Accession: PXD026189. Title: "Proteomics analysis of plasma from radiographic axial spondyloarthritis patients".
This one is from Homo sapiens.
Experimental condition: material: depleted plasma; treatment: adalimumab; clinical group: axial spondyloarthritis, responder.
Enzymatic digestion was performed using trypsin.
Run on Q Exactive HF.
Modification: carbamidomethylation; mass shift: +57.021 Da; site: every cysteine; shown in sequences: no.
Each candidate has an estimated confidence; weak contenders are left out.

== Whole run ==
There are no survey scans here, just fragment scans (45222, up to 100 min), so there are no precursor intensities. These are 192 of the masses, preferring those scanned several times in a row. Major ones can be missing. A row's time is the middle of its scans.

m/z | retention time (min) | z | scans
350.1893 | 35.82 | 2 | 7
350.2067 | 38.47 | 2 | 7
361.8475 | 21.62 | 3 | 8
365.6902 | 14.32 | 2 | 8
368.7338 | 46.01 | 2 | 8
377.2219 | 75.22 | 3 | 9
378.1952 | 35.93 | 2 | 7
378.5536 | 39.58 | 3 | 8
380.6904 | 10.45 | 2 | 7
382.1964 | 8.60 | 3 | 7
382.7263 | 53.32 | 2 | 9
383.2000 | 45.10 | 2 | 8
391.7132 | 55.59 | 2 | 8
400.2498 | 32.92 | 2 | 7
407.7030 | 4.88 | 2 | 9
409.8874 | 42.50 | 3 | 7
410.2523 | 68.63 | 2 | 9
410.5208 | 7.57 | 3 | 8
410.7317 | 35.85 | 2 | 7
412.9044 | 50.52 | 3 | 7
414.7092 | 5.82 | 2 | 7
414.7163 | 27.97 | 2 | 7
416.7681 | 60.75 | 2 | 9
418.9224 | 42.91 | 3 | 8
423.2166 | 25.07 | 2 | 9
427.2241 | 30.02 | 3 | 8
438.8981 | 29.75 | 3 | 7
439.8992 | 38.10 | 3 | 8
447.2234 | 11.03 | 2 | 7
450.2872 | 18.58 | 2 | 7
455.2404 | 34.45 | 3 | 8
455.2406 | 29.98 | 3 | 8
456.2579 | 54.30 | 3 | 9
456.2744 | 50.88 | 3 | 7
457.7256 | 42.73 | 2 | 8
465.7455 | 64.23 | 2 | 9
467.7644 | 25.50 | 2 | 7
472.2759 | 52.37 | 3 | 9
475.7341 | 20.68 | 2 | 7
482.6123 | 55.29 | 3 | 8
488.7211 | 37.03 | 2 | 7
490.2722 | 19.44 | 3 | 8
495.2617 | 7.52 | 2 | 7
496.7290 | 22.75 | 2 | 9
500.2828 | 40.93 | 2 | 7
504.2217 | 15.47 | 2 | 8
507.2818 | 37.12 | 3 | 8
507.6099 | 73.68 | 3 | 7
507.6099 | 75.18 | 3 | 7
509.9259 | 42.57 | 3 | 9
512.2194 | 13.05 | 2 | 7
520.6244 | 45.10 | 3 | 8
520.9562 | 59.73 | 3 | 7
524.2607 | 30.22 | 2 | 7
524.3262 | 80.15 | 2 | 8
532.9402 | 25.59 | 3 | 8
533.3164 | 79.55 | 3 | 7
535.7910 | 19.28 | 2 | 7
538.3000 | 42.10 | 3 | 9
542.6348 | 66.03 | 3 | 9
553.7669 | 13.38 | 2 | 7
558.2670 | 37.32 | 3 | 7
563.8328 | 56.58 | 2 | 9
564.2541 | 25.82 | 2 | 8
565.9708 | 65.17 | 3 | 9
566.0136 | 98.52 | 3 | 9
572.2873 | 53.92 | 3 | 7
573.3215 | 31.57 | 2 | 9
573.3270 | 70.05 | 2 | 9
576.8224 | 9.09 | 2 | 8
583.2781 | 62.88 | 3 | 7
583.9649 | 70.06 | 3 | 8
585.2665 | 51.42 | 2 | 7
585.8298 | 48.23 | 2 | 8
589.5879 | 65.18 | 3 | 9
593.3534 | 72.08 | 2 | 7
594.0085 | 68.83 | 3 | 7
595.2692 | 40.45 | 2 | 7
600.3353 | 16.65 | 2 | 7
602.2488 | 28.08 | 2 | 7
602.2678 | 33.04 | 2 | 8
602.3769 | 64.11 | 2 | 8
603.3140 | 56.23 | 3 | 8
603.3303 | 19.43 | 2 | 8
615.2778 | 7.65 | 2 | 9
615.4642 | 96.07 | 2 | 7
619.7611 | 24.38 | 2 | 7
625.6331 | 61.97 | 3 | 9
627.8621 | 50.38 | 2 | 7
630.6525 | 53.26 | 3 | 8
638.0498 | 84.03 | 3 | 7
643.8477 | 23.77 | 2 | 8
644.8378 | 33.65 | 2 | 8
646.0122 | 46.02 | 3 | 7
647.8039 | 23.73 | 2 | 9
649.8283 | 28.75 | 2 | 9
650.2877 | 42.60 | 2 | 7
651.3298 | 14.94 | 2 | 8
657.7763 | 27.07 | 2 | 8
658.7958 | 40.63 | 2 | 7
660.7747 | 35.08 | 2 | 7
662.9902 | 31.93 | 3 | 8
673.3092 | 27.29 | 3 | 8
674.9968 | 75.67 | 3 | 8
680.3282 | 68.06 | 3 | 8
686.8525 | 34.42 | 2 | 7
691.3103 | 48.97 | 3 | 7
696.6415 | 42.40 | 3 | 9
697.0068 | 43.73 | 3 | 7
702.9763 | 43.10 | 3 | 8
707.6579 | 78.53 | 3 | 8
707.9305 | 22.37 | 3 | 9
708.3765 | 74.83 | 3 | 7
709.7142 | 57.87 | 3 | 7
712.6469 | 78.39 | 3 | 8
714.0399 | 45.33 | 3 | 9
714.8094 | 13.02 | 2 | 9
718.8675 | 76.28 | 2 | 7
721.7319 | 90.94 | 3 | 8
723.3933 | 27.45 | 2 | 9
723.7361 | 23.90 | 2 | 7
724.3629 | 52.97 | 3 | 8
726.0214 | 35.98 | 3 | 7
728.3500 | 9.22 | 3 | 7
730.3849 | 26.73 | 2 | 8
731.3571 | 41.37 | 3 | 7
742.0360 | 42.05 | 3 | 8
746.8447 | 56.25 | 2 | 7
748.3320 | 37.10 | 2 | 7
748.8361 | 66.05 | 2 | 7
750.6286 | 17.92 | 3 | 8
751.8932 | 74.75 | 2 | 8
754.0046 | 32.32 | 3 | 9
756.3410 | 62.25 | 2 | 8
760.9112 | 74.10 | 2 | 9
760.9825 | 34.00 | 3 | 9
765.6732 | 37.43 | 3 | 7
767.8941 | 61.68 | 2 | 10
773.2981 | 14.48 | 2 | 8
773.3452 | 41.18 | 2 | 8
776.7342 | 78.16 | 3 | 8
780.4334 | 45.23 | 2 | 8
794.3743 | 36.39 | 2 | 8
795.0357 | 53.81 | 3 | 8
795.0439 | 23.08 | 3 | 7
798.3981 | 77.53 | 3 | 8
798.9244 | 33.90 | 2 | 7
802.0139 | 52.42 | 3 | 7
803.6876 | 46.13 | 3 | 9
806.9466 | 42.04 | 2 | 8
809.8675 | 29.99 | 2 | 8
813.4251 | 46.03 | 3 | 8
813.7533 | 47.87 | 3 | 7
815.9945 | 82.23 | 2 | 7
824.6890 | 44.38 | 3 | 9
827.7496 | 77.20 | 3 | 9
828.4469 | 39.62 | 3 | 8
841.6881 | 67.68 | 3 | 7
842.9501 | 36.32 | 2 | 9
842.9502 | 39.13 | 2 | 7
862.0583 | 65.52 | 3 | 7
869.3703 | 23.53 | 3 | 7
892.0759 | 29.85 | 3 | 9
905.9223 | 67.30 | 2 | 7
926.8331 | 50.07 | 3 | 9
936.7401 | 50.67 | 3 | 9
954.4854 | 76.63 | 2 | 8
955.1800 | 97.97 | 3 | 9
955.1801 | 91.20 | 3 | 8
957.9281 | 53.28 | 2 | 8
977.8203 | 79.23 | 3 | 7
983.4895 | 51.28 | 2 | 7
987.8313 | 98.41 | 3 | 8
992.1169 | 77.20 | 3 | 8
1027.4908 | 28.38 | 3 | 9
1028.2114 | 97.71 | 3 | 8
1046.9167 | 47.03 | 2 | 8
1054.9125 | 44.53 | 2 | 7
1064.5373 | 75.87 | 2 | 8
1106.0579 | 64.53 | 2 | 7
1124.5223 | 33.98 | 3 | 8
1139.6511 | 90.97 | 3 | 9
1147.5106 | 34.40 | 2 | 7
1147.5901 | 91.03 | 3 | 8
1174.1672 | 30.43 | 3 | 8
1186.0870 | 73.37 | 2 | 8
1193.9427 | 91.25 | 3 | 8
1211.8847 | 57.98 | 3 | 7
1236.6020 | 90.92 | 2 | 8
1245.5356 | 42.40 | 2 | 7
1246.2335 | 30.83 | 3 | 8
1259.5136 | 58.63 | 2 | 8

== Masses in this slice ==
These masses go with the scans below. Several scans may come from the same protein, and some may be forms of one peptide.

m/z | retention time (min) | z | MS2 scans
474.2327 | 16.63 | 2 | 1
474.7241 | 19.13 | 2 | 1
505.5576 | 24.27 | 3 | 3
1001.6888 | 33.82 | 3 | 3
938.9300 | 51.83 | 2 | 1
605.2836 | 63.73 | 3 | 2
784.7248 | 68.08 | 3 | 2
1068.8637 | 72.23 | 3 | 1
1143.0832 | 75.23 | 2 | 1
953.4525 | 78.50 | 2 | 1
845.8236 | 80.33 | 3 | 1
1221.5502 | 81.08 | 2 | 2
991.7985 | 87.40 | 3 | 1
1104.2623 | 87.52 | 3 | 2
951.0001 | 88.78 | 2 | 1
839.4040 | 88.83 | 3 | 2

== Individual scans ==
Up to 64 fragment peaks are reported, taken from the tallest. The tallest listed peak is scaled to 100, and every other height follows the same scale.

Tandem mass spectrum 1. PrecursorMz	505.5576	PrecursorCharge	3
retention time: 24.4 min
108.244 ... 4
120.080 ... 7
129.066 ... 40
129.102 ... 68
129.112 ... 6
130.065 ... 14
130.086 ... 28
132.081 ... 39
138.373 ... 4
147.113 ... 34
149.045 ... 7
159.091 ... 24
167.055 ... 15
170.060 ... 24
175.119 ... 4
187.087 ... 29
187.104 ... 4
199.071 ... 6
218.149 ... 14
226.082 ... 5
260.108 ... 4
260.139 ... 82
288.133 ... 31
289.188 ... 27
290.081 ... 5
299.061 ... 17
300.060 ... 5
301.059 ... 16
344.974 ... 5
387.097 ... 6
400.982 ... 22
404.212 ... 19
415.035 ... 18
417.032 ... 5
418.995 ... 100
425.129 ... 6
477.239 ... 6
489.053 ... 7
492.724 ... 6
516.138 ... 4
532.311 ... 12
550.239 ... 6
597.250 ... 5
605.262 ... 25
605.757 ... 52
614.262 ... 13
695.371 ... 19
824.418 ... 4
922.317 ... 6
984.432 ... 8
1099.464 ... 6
Matched peaks:
| m/z | ion |
|---|---|
| 147.11 | y1 +K |
| 218.15 | y2 +A |
| 289.19 | y3 +A |
| 404.21 | y4 +D |
| 532.31 | y5 +K |
| 695.37 | y6 +Y |
| 824.42 | y7 +E |
| 984.43 | y8 +C |
| 492.72 | y8 2+ |
| 1099.46 | y9 +D |
| 550.24 | y9 2+ |
| 614.26 | y10 2+ +Q |
| 288.13 | b2 +TW |
| 129.10 | y1-H2O |
| 130.09 | y1-NH3 |
| 605.26 | y10-H2O 2+ |
| 605.76 | y10-NH3 2+ |
| 260.14 | a2 |
| 290.08 | internal-CE |
| 159.09 | Imm-W |
Best candidate: TWQDCEYKDAAK
Reliability: 99%

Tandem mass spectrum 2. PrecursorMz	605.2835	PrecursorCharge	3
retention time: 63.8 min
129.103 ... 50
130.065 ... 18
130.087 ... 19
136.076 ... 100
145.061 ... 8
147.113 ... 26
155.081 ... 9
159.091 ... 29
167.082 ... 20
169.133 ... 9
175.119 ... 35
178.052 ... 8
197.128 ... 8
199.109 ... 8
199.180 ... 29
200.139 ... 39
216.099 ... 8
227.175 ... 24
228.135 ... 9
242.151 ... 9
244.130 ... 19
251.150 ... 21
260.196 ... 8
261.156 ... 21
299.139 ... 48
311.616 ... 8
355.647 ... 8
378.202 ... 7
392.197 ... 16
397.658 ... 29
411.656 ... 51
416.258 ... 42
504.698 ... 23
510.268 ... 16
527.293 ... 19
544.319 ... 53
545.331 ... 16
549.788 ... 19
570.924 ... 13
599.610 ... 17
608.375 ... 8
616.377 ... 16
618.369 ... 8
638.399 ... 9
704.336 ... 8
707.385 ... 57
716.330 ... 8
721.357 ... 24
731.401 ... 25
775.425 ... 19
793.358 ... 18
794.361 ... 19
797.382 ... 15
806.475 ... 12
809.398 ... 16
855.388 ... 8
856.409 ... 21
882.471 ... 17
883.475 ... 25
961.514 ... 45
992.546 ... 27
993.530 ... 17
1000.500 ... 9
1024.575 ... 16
Matched peaks: no ion series assigned
Best candidate: none found

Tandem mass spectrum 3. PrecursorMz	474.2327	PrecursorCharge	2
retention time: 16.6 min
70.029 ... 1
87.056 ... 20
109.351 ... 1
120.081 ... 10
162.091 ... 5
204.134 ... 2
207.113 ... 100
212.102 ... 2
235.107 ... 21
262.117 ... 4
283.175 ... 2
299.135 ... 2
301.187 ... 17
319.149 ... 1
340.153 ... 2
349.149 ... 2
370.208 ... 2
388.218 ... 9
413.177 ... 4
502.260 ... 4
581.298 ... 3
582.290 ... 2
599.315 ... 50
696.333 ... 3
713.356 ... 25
Matched peaks:
| m/z | ion |
|---|---|
| 204.13 | y2 +GK |
| 301.19 | y3 +P |
| 388.22 | y4 +S |
| 502.26 | y5 +N |
| 599.32 | y6 +P |
| 713.36 | y7 +N |
| 235.11 | b2 +SF |
| 349.15 | b3 +N |
| 283.18 | y3-H2O |
| 370.21 | y4-H2O |
| 581.30 | y6-H2O |
| 582.29 | y6-NH3 |
| 696.33 | y7-NH3 |
| 207.11 | a2 |
| 212.10 | internal-NP |
| 262.12 | internal-FN |
| 299.14 | internal-PNS |
| 413.18 | internal-NPNS |
| 87.06 | Imm-N |
| 120.08 | Imm-F |
Best candidate: SFNPNSPGK
Reliability: 99%

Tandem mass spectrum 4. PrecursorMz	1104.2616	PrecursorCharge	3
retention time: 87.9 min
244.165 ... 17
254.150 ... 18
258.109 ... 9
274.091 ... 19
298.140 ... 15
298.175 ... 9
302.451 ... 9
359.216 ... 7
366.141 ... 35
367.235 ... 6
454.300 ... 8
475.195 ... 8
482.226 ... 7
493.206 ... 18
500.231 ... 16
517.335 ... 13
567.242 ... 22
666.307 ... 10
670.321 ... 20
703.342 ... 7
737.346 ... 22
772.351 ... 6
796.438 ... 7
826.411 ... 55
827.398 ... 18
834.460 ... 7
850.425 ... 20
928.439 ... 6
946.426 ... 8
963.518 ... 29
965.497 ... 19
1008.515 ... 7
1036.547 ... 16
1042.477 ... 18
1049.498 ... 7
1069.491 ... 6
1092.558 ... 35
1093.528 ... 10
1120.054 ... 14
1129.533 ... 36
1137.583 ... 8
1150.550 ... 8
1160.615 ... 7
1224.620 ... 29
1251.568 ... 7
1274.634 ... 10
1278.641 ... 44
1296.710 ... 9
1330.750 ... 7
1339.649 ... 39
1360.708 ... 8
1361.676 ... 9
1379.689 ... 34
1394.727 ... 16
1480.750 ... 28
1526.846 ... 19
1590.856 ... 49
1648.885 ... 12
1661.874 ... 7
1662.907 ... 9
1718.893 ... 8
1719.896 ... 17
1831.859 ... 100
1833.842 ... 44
Matched peaks:
| m/z | ion |
|---|---|
| 517.34 | y5 |
| 834.46 | y8 +GM[Oxidation]I |
| 965.50 | y9 +M |
| 1036.55 | y10 +A |
| 1137.58 | y11 +T |
| 1224.62 | y12 +S |
| 1394.73 | y14 +GI |
| 1590.86 | y16 +PV |
| 1661.87 | y17 +A |
| 1160.62 | b10 |
| 1274.63 | b11 +N |
| 1718.89 | b15 |
| 1526.85 | y16-CH4SO |
| 1719.90 | b15 M+1 |
Best candidate: VLKDQVNTFDNIFIAPVGISTAMGM[Oxidation]ISLGLK at M+2
Reliability: 80%
Runners-up: VLKDQVNTFDNIFIAPVGISTAM[Oxidation]GMISLGLK at M+2 - 10%

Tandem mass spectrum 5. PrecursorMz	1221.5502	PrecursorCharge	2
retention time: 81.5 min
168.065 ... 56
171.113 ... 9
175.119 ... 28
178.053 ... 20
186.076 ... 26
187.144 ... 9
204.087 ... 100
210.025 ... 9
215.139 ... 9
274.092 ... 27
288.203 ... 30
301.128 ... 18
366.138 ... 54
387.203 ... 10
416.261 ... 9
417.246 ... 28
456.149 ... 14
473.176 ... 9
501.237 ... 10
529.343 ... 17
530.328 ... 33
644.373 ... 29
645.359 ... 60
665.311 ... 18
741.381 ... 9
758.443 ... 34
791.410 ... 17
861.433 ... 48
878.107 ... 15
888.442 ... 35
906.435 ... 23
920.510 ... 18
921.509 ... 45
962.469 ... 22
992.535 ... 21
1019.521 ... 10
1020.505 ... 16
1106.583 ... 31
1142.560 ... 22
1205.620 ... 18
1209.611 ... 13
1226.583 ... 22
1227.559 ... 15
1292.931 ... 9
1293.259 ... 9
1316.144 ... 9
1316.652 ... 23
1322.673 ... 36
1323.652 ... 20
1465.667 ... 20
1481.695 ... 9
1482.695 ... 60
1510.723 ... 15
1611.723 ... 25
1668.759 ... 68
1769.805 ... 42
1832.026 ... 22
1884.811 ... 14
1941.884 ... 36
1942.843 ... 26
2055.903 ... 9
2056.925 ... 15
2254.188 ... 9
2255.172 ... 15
Matched peaks:
| m/z | ion |
|---|---|
| 175.12 | y1 +R |
| 288.20 | y2 +L |
| 417.25 | y3 +Q[Deamidated] |
| 530.33 | y4 +I |
| 645.36 | y5 +D |
| 758.44 | y6 +I |
| 921.51 | y7 +Y |
| 992.54 | y8 +A |
| 1106.58 | y9 +N |
| 1322.67 | y11 +TD |
| 1482.70 | y12 +C |
| 1611.72 | y13 +E |
| 1668.76 | y14 +G |
| 1769.81 | y15 +T |
| 1884.81 | y16 +D |
| 1941.88 | y17 +G |
| 2055.90 | y18 +N |
| 387.20 | b3 +SLW |
| 501.24 | b4 +N |
| 1465.67 | y12-NH3 |
| 301.13 | internal-WN |
| 473.18 | internal-WNGD |
Best candidate: SLWNGDTGECTDNAYIDIQ[Deamidated]LR
Reliability: 95%

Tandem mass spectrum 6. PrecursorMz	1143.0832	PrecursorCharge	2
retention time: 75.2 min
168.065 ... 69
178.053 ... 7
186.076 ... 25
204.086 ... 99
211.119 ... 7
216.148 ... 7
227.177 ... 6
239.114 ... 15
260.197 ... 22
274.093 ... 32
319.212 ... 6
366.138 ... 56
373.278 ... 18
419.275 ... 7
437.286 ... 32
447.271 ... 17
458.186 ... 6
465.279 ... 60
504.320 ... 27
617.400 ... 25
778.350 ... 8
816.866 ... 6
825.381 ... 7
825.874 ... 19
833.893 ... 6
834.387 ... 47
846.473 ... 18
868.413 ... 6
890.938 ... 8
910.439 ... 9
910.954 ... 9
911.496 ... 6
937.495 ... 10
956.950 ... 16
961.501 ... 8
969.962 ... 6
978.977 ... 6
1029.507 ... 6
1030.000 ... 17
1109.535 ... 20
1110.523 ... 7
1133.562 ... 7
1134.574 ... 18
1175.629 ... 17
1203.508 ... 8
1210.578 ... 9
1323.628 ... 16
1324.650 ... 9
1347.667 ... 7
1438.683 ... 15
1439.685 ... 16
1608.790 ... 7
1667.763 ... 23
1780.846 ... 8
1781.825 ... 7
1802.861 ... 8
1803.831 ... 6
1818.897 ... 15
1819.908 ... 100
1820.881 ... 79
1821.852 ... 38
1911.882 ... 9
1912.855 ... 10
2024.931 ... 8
Matched peaks:
| m/z | ion |
|---|---|
| 260.20 | y2 +IK |
| 373.28 | y3 +L |
| 504.32 | y4 +M |
| 617.40 | y5 +I |
| 846.47 | y7 +ND |
| 961.50 | y8 +D |
| 1175.63 | y10 +TL |
| 1347.67 | y12 +GN[Deamidated] |
| 1608.79 | y14 +FN |
| 1819.91 | y16 +PN |
| 910.44 | y16 2+ |
| 978.98 | y17 2+ +H |
| 1029.51 | y18 2+ +T |
| 227.18 | b2 +II |
| 465.28 | b4 +TH |
| 937.50 | b8 |
| 1109.54 | b10 +GN[Deamidated] |
| 1210.58 | b11 +T |
| 1438.68 | b13 +LD |
| 1667.76 | b15 +ND |
| 834.39 | b15 2+ |
| 1780.85 | b16 +I |
| 890.94 | b16 2+ |
| 1911.88 | b17 +M |
| 1802.86 | y16-NH3 |
| 969.96 | y17-H2O 2+ |
| 447.27 | b4-H2O |
| 825.38 | b15-H2O 2+ |
| 825.87 | b15-NH3 2+ |
| 437.29 | a4 |
| 1133.56 | precursor-H2O 2+ |
| 211.12 | internal-TH-CO |
| 239.11 | internal-TH |
| 458.19 | internal-LDND |
| 1030.00 | y18 2+ M+1 |
| 1439.69 | b13 M+1 |
Best candidate: IITHPNFNGN[Deamidated]TLDNDIMLIK at M+1
Reliability: 90%

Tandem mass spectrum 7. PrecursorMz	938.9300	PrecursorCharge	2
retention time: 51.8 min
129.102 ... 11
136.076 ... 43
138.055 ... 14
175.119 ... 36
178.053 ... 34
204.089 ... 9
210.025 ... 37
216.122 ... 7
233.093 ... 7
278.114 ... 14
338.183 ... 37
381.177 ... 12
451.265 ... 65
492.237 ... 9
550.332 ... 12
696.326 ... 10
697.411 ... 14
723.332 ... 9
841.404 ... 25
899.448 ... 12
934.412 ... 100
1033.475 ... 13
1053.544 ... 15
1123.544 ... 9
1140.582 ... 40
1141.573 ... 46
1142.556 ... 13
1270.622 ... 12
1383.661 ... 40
Matched peaks:
| m/z | ion |
|---|---|
| 175.12 | y1 +R |
| 338.18 | y2 +Y |
| 451.27 | y3 +L |
| 550.33 | y4 +V |
| 697.41 | y5 +F |
| 1053.54 | y8 +NNQ |
| 1140.58 | y9 +S |
| 1383.66 | y11 +N[Deamidated]Q |
| 278.11 | b2 +YN |
| 1123.54 | y9-NH3 |
| 136.08 | Imm-Y |
Best candidate: YNSQN[Deamidated]QSNNQFVLYR at M+1
Reliability: 35%
Runners-up: YNSQ[Deamidated]NQ[Deamidated]SNNQFVLYR - 25%; YNSQ[Deamidated]N[Deamidated]QSNNQFVLYR - 25%

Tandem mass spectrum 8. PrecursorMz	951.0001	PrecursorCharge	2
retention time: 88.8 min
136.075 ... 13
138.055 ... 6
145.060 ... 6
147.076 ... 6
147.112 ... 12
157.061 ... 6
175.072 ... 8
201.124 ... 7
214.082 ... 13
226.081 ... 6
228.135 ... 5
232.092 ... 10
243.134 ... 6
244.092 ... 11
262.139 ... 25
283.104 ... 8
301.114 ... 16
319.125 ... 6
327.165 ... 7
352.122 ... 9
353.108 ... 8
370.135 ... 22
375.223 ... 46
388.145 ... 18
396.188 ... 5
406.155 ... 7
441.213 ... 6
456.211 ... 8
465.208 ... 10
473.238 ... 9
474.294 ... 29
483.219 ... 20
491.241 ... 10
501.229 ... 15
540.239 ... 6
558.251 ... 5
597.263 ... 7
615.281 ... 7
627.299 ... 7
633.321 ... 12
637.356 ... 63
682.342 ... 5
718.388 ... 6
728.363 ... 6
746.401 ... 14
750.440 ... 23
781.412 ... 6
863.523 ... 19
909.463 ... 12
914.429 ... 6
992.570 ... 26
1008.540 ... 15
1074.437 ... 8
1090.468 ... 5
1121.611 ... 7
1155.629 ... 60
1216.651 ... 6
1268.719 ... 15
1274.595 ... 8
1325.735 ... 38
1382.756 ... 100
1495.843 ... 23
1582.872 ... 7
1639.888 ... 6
Matched peaks:
| m/z | ion |
|---|---|
| 147.11 | y1 +K |
| 262.14 | y2 +D |
| 375.22 | y3 +L |
| 474.29 | y4 +V |
| 637.36 | y5 +Y |
| 750.44 | y6 +I |
| 863.52 | y7 +L |
| 992.57 | y8 +E |
| 1155.63 | y9 +Y |
| 1268.72 | y10 +L |
| 1325.74 | y11 +G |
| 1382.76 | y12 +G |
| 1495.84 | y13 +L |
| 1582.87 | y14 +S |
| 175.07 | b2 +SS |
| 319.13 | b4 +SG |
| 406.16 | b5 +S |
| 157.06 | b2-H2O |
| 244.09 | b3-H2O |
| 301.11 | b4-H2O |
| 388.15 | b5-H2O |
| 501.23 | b6-H2O |
| 558.25 | b7-H2O |
| 728.36 | b9-H2O |
| 147.08 | a2 |
| 145.06 | internal-SG |
| 201.12 | internal-SL |
| 214.08 | internal-SSG-H2O |
| 228.14 | internal-LGG |
| 232.09 | internal-SSG |
| 243.13 | internal-EL |
| 136.08 | Imm-Y |
Best candidate: SSSGSLGGLYELIYVLDK
Reliability: 99%

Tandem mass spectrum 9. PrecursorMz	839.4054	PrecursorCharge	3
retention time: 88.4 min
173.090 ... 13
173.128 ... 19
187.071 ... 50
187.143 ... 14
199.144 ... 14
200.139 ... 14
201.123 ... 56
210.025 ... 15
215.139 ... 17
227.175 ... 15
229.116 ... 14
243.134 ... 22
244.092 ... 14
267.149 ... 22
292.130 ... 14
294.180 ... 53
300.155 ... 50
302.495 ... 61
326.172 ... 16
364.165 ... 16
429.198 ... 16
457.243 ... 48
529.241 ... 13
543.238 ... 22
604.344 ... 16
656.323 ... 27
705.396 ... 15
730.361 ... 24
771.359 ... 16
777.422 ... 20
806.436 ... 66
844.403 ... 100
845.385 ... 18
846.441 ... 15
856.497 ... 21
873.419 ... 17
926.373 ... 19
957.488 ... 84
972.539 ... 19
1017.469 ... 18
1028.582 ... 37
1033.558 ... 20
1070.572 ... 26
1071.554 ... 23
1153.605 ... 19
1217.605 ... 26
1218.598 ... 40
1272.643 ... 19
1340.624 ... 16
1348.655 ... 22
Matched peaks:
| m/z | ion |
|---|---|
| 294.18 | y2 +FK |
| 457.24 | y3 +Y |
| 730.36 | y5 +CI |
| 844.40 | y6 +N |
| 957.49 | y7 +L |
| 1070.57 | y8 +I |
| 1217.61 | y9 +M[Oxidation] |
| 1348.66 | y10 +M |
| 873.42 | y14 2+ |
| 187.07 | b2 +DA |
| 300.16 | b3 +L |
| 429.20 | b4 +E |
| 543.24 | b5 +N |
| 656.32 | b6 +I |
| 771.36 | b7 +D |
| 1153.61 | y9-CH4SO |
| 173.09 | internal-AT |
| 215.14 | internal-LE-CO |
| 227.18 | internal-IL |
| 243.13 | internal-LE |
| 244.09 | internal-EN |
| 326.17 | internal-IDP |
| 529.24 | internal-PATQM |
Best candidate: DALENIDPATQMM[Oxidation]ILNCIYFK
Reliability: 85%

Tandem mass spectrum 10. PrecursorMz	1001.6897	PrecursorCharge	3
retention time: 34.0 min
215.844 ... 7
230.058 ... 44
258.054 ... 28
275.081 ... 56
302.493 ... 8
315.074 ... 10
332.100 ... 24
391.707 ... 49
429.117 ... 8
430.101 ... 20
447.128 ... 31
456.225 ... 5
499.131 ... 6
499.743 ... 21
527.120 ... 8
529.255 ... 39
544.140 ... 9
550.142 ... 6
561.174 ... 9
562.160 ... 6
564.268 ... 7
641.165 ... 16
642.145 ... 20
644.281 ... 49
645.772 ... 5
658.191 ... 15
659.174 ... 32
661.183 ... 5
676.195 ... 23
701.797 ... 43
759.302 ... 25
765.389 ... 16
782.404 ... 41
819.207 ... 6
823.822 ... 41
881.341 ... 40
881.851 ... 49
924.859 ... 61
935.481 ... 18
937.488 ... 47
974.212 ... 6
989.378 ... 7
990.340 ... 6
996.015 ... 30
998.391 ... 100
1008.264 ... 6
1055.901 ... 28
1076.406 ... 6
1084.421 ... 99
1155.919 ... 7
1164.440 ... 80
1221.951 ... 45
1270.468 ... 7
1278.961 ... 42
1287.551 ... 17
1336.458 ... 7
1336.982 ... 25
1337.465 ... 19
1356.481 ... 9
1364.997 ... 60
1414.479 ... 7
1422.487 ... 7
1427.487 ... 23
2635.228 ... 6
Matched peaks:
| m/z | ion |
|---|---|
| 529.26 | y4 |
| 782.40 | y6 +PR |
| 391.71 | y6 2+ |
| 456.23 | y7 2+ +E |
| 499.74 | y8 2+ +S |
| 564.27 | y9 2+ +E |
| 1287.55 | y10 +C |
| 644.28 | y10 2+ |
| 701.80 | y11 2+ +D |
| 759.30 | y12 2+ +D |
| 823.82 | y13 2+ +E |
| 881.34 | y14 2+ +D |
| 924.86 | y15 2+ +S |
| 998.39 | y16 2+ +F |
| 1055.90 | y17 2+ +D |
| 1084.42 | y18 2+ +G |
| 1164.44 | y19 2+ +C |
| 1221.95 | y20 2+ +D |
| 1278.96 | y21 2+ +N |
| 1336.46 | y22 2+ +D |
| 1365.00 | y23 2+ +G |
| 275.08 | b2 +CN |
| 332.10 | b3 +G |
| 447.13 | b4 +D |
| 561.17 | b5 +N |
| 676.20 | b6 +D |
| 1008.26 | b9 +CGD |
| 765.39 | y6-NH3 |
| 989.38 | y16-H2O 2+ |
| 1155.92 | y19-NH3 2+ |
| 1270.47 | y21-NH3 2+ |
| 1356.48 | y23-NH3 2+ |
| 258.05 | b2-NH3 |
| 315.07 | b3-NH3 |
| 429.12 | b4-H2O |
| 430.10 | b4-NH3 |
| 544.14 | b5-NH3 |
| 658.19 | b6-H2O |
| 659.17 | b6-NH3 |
| 819.21 | b7-NH3 |
| 996.02 | precursor-NH3 3+ |
Best candidate: CNGDNDCGDFSDEDDCESEPRPPCR
Reliability: 99%

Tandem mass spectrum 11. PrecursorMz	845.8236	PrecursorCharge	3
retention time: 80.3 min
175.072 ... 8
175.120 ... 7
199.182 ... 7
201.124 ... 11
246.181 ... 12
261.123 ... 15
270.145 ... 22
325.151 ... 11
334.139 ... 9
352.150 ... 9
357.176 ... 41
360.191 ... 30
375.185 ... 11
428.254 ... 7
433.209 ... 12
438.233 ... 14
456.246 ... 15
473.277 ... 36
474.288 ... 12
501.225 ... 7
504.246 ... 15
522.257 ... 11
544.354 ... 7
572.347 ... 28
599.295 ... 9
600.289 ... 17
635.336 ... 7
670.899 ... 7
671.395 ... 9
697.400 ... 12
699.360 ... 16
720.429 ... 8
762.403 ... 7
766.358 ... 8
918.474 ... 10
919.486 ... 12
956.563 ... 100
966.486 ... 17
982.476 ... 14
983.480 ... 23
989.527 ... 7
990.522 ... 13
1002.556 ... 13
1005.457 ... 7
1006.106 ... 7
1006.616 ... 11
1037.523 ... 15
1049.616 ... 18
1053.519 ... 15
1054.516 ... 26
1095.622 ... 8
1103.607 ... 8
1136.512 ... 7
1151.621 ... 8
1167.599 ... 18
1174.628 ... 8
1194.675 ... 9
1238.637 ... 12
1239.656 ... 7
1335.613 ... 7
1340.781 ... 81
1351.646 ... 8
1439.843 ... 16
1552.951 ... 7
Matched peaks: no ion series assigned
Best candidate: no reliable match

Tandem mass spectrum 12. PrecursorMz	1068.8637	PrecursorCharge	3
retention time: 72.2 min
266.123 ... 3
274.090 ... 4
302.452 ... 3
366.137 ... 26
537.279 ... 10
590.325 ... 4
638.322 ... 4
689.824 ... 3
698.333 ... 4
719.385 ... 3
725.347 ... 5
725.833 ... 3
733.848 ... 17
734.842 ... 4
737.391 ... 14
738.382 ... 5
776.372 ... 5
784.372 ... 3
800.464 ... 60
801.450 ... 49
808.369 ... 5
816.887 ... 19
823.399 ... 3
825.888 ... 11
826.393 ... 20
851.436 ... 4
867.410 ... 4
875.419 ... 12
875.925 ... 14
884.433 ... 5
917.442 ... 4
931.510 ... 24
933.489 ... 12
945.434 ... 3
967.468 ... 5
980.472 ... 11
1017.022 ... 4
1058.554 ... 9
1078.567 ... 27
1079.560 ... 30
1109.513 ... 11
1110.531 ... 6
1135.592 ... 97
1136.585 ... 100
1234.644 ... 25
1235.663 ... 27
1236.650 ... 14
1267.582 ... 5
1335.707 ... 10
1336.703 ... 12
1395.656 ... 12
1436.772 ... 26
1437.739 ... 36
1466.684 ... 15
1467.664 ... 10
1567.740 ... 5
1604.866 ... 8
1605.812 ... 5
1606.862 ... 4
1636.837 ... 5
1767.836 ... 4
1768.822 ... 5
Matched peaks:
| m/z | ion |
|---|---|
| 590.33 | y5 |
| 800.46 | y7 +PL |
| 931.51 | y8 +M |
| 1078.57 | y9 +F |
| 1135.59 | y10 +G |
| 1234.64 | y11 +V |
| 1335.71 | y12 +T |
| 1436.77 | y13 +T |
| 266.12 | b2 +HQ |
| 537.28 | b5 +GTI |
| 638.32 | b6 +T |
| 737.39 | b7 +V |
| 851.44 | b8 +N |
| 980.47 | b9 +E |
| 1109.51 | b10 +E |
| 1267.58 | b12 +GT |
| 1395.66 | b13 +Q |
| 698.33 | b13 2+ |
| 1466.68 | b14 +A |
| 733.85 | b14 2+ |
| 1567.74 | b15 +T |
| 784.37 | b15 2+ |
| 1767.84 | b17 +TV |
| 884.43 | b17 2+ |
| 719.39 | b7-H2O |
| 689.82 | b13-NH3 2+ |
| 725.35 | b14-NH3 2+ |
| 825.89 | b16-H2O 2+ |
| 826.39 | b16-NH3 2+ |
| 875.42 | b17-H2O 2+ |
| 875.93 | b17-NH3 2+ |
| 1336.70 | y12 M+1 |
Best candidate: HQGTITVNEEGTQATTVTTVGFMPLSTQVR at M+1
Reliability: 80%

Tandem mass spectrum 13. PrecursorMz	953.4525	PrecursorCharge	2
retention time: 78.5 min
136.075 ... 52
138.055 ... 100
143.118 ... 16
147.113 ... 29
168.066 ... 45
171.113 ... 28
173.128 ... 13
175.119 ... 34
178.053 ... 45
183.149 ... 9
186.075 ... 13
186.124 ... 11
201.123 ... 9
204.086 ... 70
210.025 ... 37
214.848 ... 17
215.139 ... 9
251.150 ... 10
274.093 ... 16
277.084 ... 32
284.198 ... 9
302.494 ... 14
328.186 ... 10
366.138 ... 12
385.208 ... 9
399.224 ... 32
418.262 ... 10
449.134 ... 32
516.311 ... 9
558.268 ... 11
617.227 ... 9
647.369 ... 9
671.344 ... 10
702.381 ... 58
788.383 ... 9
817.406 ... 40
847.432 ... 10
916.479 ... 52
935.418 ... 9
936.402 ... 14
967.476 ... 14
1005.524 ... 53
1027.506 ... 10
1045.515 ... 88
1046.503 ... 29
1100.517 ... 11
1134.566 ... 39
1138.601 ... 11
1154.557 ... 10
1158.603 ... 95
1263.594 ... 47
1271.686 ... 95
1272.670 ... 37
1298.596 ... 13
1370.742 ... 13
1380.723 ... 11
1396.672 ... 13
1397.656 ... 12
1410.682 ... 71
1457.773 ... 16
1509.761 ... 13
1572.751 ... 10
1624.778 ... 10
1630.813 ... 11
Matched peaks:
| m/z | ion |
|---|---|
| 175.12 | y1 +R |
| 516.31 | y4 +EVL |
| 702.38 | y6 +GE |
| 817.41 | y7 +D |
| 916.48 | y8 +V |
| 1045.52 | y9 +E |
| 1158.60 | y10 +L |
| 1271.69 | y11 +L |
| 1370.74 | y12 +V |
| 1457.77 | y13 +S |
| 277.08 | b2 +M[Oxidation]E |
| 449.13 | b4 +GD |
| 1027.51 | y9-H2O |
| 617.23 | b6-H2O |
Best candidate: M[Oxidation]EGDSVLLEVDGEEVLR
Reliability: 90%

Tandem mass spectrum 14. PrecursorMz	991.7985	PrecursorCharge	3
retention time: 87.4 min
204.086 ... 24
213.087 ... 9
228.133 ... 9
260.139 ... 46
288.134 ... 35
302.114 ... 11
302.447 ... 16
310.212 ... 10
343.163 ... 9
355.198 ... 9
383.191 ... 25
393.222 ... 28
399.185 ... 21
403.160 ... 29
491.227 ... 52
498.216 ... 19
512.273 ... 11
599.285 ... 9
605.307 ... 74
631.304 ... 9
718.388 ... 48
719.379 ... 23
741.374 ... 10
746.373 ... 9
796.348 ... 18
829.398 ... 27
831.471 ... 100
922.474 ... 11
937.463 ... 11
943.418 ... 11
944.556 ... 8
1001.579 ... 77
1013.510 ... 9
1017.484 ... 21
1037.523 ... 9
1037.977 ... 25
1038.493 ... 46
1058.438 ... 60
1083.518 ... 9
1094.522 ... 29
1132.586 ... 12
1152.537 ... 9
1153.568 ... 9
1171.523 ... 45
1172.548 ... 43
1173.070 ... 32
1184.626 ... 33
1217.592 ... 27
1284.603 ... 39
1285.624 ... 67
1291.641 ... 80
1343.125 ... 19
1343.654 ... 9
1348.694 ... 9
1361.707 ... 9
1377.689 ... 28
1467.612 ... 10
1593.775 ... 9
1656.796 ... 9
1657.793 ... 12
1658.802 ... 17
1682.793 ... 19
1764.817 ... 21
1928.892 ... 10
Matched peaks:
| m/z | ion |
|---|---|
| 1037.52 | y8 |
| 1152.54 | y9 +D |
| 1377.69 | y11 +PK |
| 746.37 | y12 2+ +N |
| 1764.82 | y15 +GDT |
| 1037.98 | y17 2+ +FY |
| 1094.52 | y18 2+ +I |
| 1285.62 | y22 2+ |
| 288.13 | b2 +TW |
| 403.16 | b3 +D |
| 1343.13 | b23 2+ |
| 719.38 | y6-NH3 |
| 260.14 | a2 |
| 383.19 | internal-PEGV |
Best candidate: TWDPEGVIFYGDTNPKDDWFMLGLR at M+1
Reliability: 80%

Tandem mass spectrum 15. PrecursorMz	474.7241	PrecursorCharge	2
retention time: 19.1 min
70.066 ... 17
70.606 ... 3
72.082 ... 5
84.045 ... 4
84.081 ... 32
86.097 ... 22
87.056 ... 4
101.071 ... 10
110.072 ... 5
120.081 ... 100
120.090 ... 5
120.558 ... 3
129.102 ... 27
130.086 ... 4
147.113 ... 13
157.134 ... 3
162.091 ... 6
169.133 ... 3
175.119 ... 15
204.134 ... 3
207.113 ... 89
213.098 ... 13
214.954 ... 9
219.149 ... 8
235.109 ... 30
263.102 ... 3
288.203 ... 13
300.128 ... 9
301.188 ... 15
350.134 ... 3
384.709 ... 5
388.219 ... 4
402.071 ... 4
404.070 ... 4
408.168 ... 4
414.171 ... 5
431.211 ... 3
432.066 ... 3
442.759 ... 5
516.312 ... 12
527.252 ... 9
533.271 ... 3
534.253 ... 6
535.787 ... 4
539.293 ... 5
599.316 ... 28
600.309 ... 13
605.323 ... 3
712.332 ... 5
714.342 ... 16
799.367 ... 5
Against scan 3, this peptide measures about 0.98 Da heavier. The peaks in common include scan 3's b2, y2, y3, y4 and y6. Shifted by that mass: scan 3's b3 to 350.13, y7 to 714.34.
Matched peaks:
| m/z | ion |
|---|---|
| 147.11 | y1 +K |
| 204.13 | y2 +G |
| 301.19 | y3 +P |
| 388.22 | y4 +S |
| 599.32 | y6 +PN |
| 714.34 | y7 +N[Deamidated] |
| 431.21 | y8 2+ +F |
| 235.11 | b2 +SF |
| 350.13 | b3 +N[Deamidated] |
| 129.10 | y1-H2O |
| 130.09 | y1-NH3 |
| 207.11 | a2 |
| 263.10 | internal-FN[Deamidated] |
| 70.07 | Imm-P |
| 84.08 | Imm-K-NH3 |
| 87.06 | Imm-N |
| 120.08 | Imm-F |
Best candidate: SFN[Deamidated]PNSPGK
Reliability: 95%

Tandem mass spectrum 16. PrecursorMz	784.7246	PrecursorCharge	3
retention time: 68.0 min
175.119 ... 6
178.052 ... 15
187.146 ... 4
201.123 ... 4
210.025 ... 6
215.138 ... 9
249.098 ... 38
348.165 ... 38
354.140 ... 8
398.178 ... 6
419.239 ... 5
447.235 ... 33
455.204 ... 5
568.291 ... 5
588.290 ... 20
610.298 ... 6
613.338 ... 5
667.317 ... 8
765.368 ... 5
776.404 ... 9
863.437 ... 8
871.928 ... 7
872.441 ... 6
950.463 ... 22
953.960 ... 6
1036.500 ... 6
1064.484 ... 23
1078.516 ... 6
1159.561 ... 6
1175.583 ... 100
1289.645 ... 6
Matched peaks:
| m/z | ion |
|---|---|
| 175.12 | y1 +R |
| 613.34 | y5 |
| 776.40 | y6 +Y |
| 863.44 | y7 +S |
| 1078.52 | y9 +QS |
| 1175.58 | y10 +P |
| 588.29 | y10 2+ |
| 871.93 | y15 2+ |
| 249.10 | b2 +[Gln->pyro-Glu]-QH |
| 348.17 | b3 +V |
| 447.24 | b4 +V |
| 610.30 | b5 +Y |
| 667.32 | b6 +G |
| 950.46 | b8 +PW |
| 1064.48 | b9 +N |
| 1159.56 | b10-H2O |
| 419.24 | a4 |
| 1036.50 | a9 |
| 187.15 | internal-LT-CO |
| 215.14 | internal-LT |
| 455.20 | internal-GPWN |
Best candidate: [Gln->pyro-Glu]-QHVVYGPWNLPQSSYSHLTR
Reliability: 99%

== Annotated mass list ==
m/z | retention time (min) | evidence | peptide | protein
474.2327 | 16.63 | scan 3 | SFNPNSPGK | PON1
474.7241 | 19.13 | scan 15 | SFN[Deamidated]PNSPGK | PON1
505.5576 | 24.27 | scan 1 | TWQDCEYKDAAK | KNG1
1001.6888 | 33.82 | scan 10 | CNGDNDCGDFSDEDDCESEPRPPCR | C9
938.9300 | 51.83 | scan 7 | YNSQN[Deamidated]QSNNQFVLYR at M+1 (modification uncertain) | KNG1
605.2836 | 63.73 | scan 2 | unlabelled | -
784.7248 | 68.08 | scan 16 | [Gln->pyro-Glu]-QHVVYGPWNLPQSSYSHLTR | ECM1
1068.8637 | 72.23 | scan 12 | HQGTITVNEEGTQATTVTTVGFMPLSTQVR at M+1 (uncertain) | SERPIND1, if the peptide is right
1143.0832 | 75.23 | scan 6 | IITHPNFNGN[Deamidated]TLDNDIMLIK at M+1 | Trypsin (P00761) of Sus scrofa, a contaminant
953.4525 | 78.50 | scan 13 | M[Oxidation]EGDSVLLEVDGEEVLR | SHBG
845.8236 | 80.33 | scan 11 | unlabelled | -
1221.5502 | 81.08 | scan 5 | SLWNGDTGECTDNAYIDIQ[Deamidated]LR | KNG1
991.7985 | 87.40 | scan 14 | TWDPEGVIFYGDTNPKDDWFMLGLR at M+1 (uncertain) | SHBG, if the peptide is right
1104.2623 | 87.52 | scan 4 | VLKDQVNTFDNIFIAPVGISTAMGM[Oxidation]ISLGLK at M+2 (site uncertain) | SERPIND1
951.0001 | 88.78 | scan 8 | SSSGSLGGLYELIYVLDK | C9
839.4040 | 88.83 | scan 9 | DALENIDPATQMM[Oxidation]ILNCIYFK | SERPIND1

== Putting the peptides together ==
- Scans 1, 5 and 7: 3 peptides of Kininogen-1 (KNG1, P01042). These scans cover residues 44-58, 90-101 and 220-240 of its 644 residues.
- Scans 4 and 9: 2 peptides of Heparin cofactor 2 (SERPIND1, P05546). These scans cover residues 140-170 and 276-296 of its 499 residues. Scan 12 may belong here too.
- Scans 8 and 10: 2 peptides of Complement component C9 (C9, P02748). These scans cover residues 119-143 and 347-364 of its 559 residues.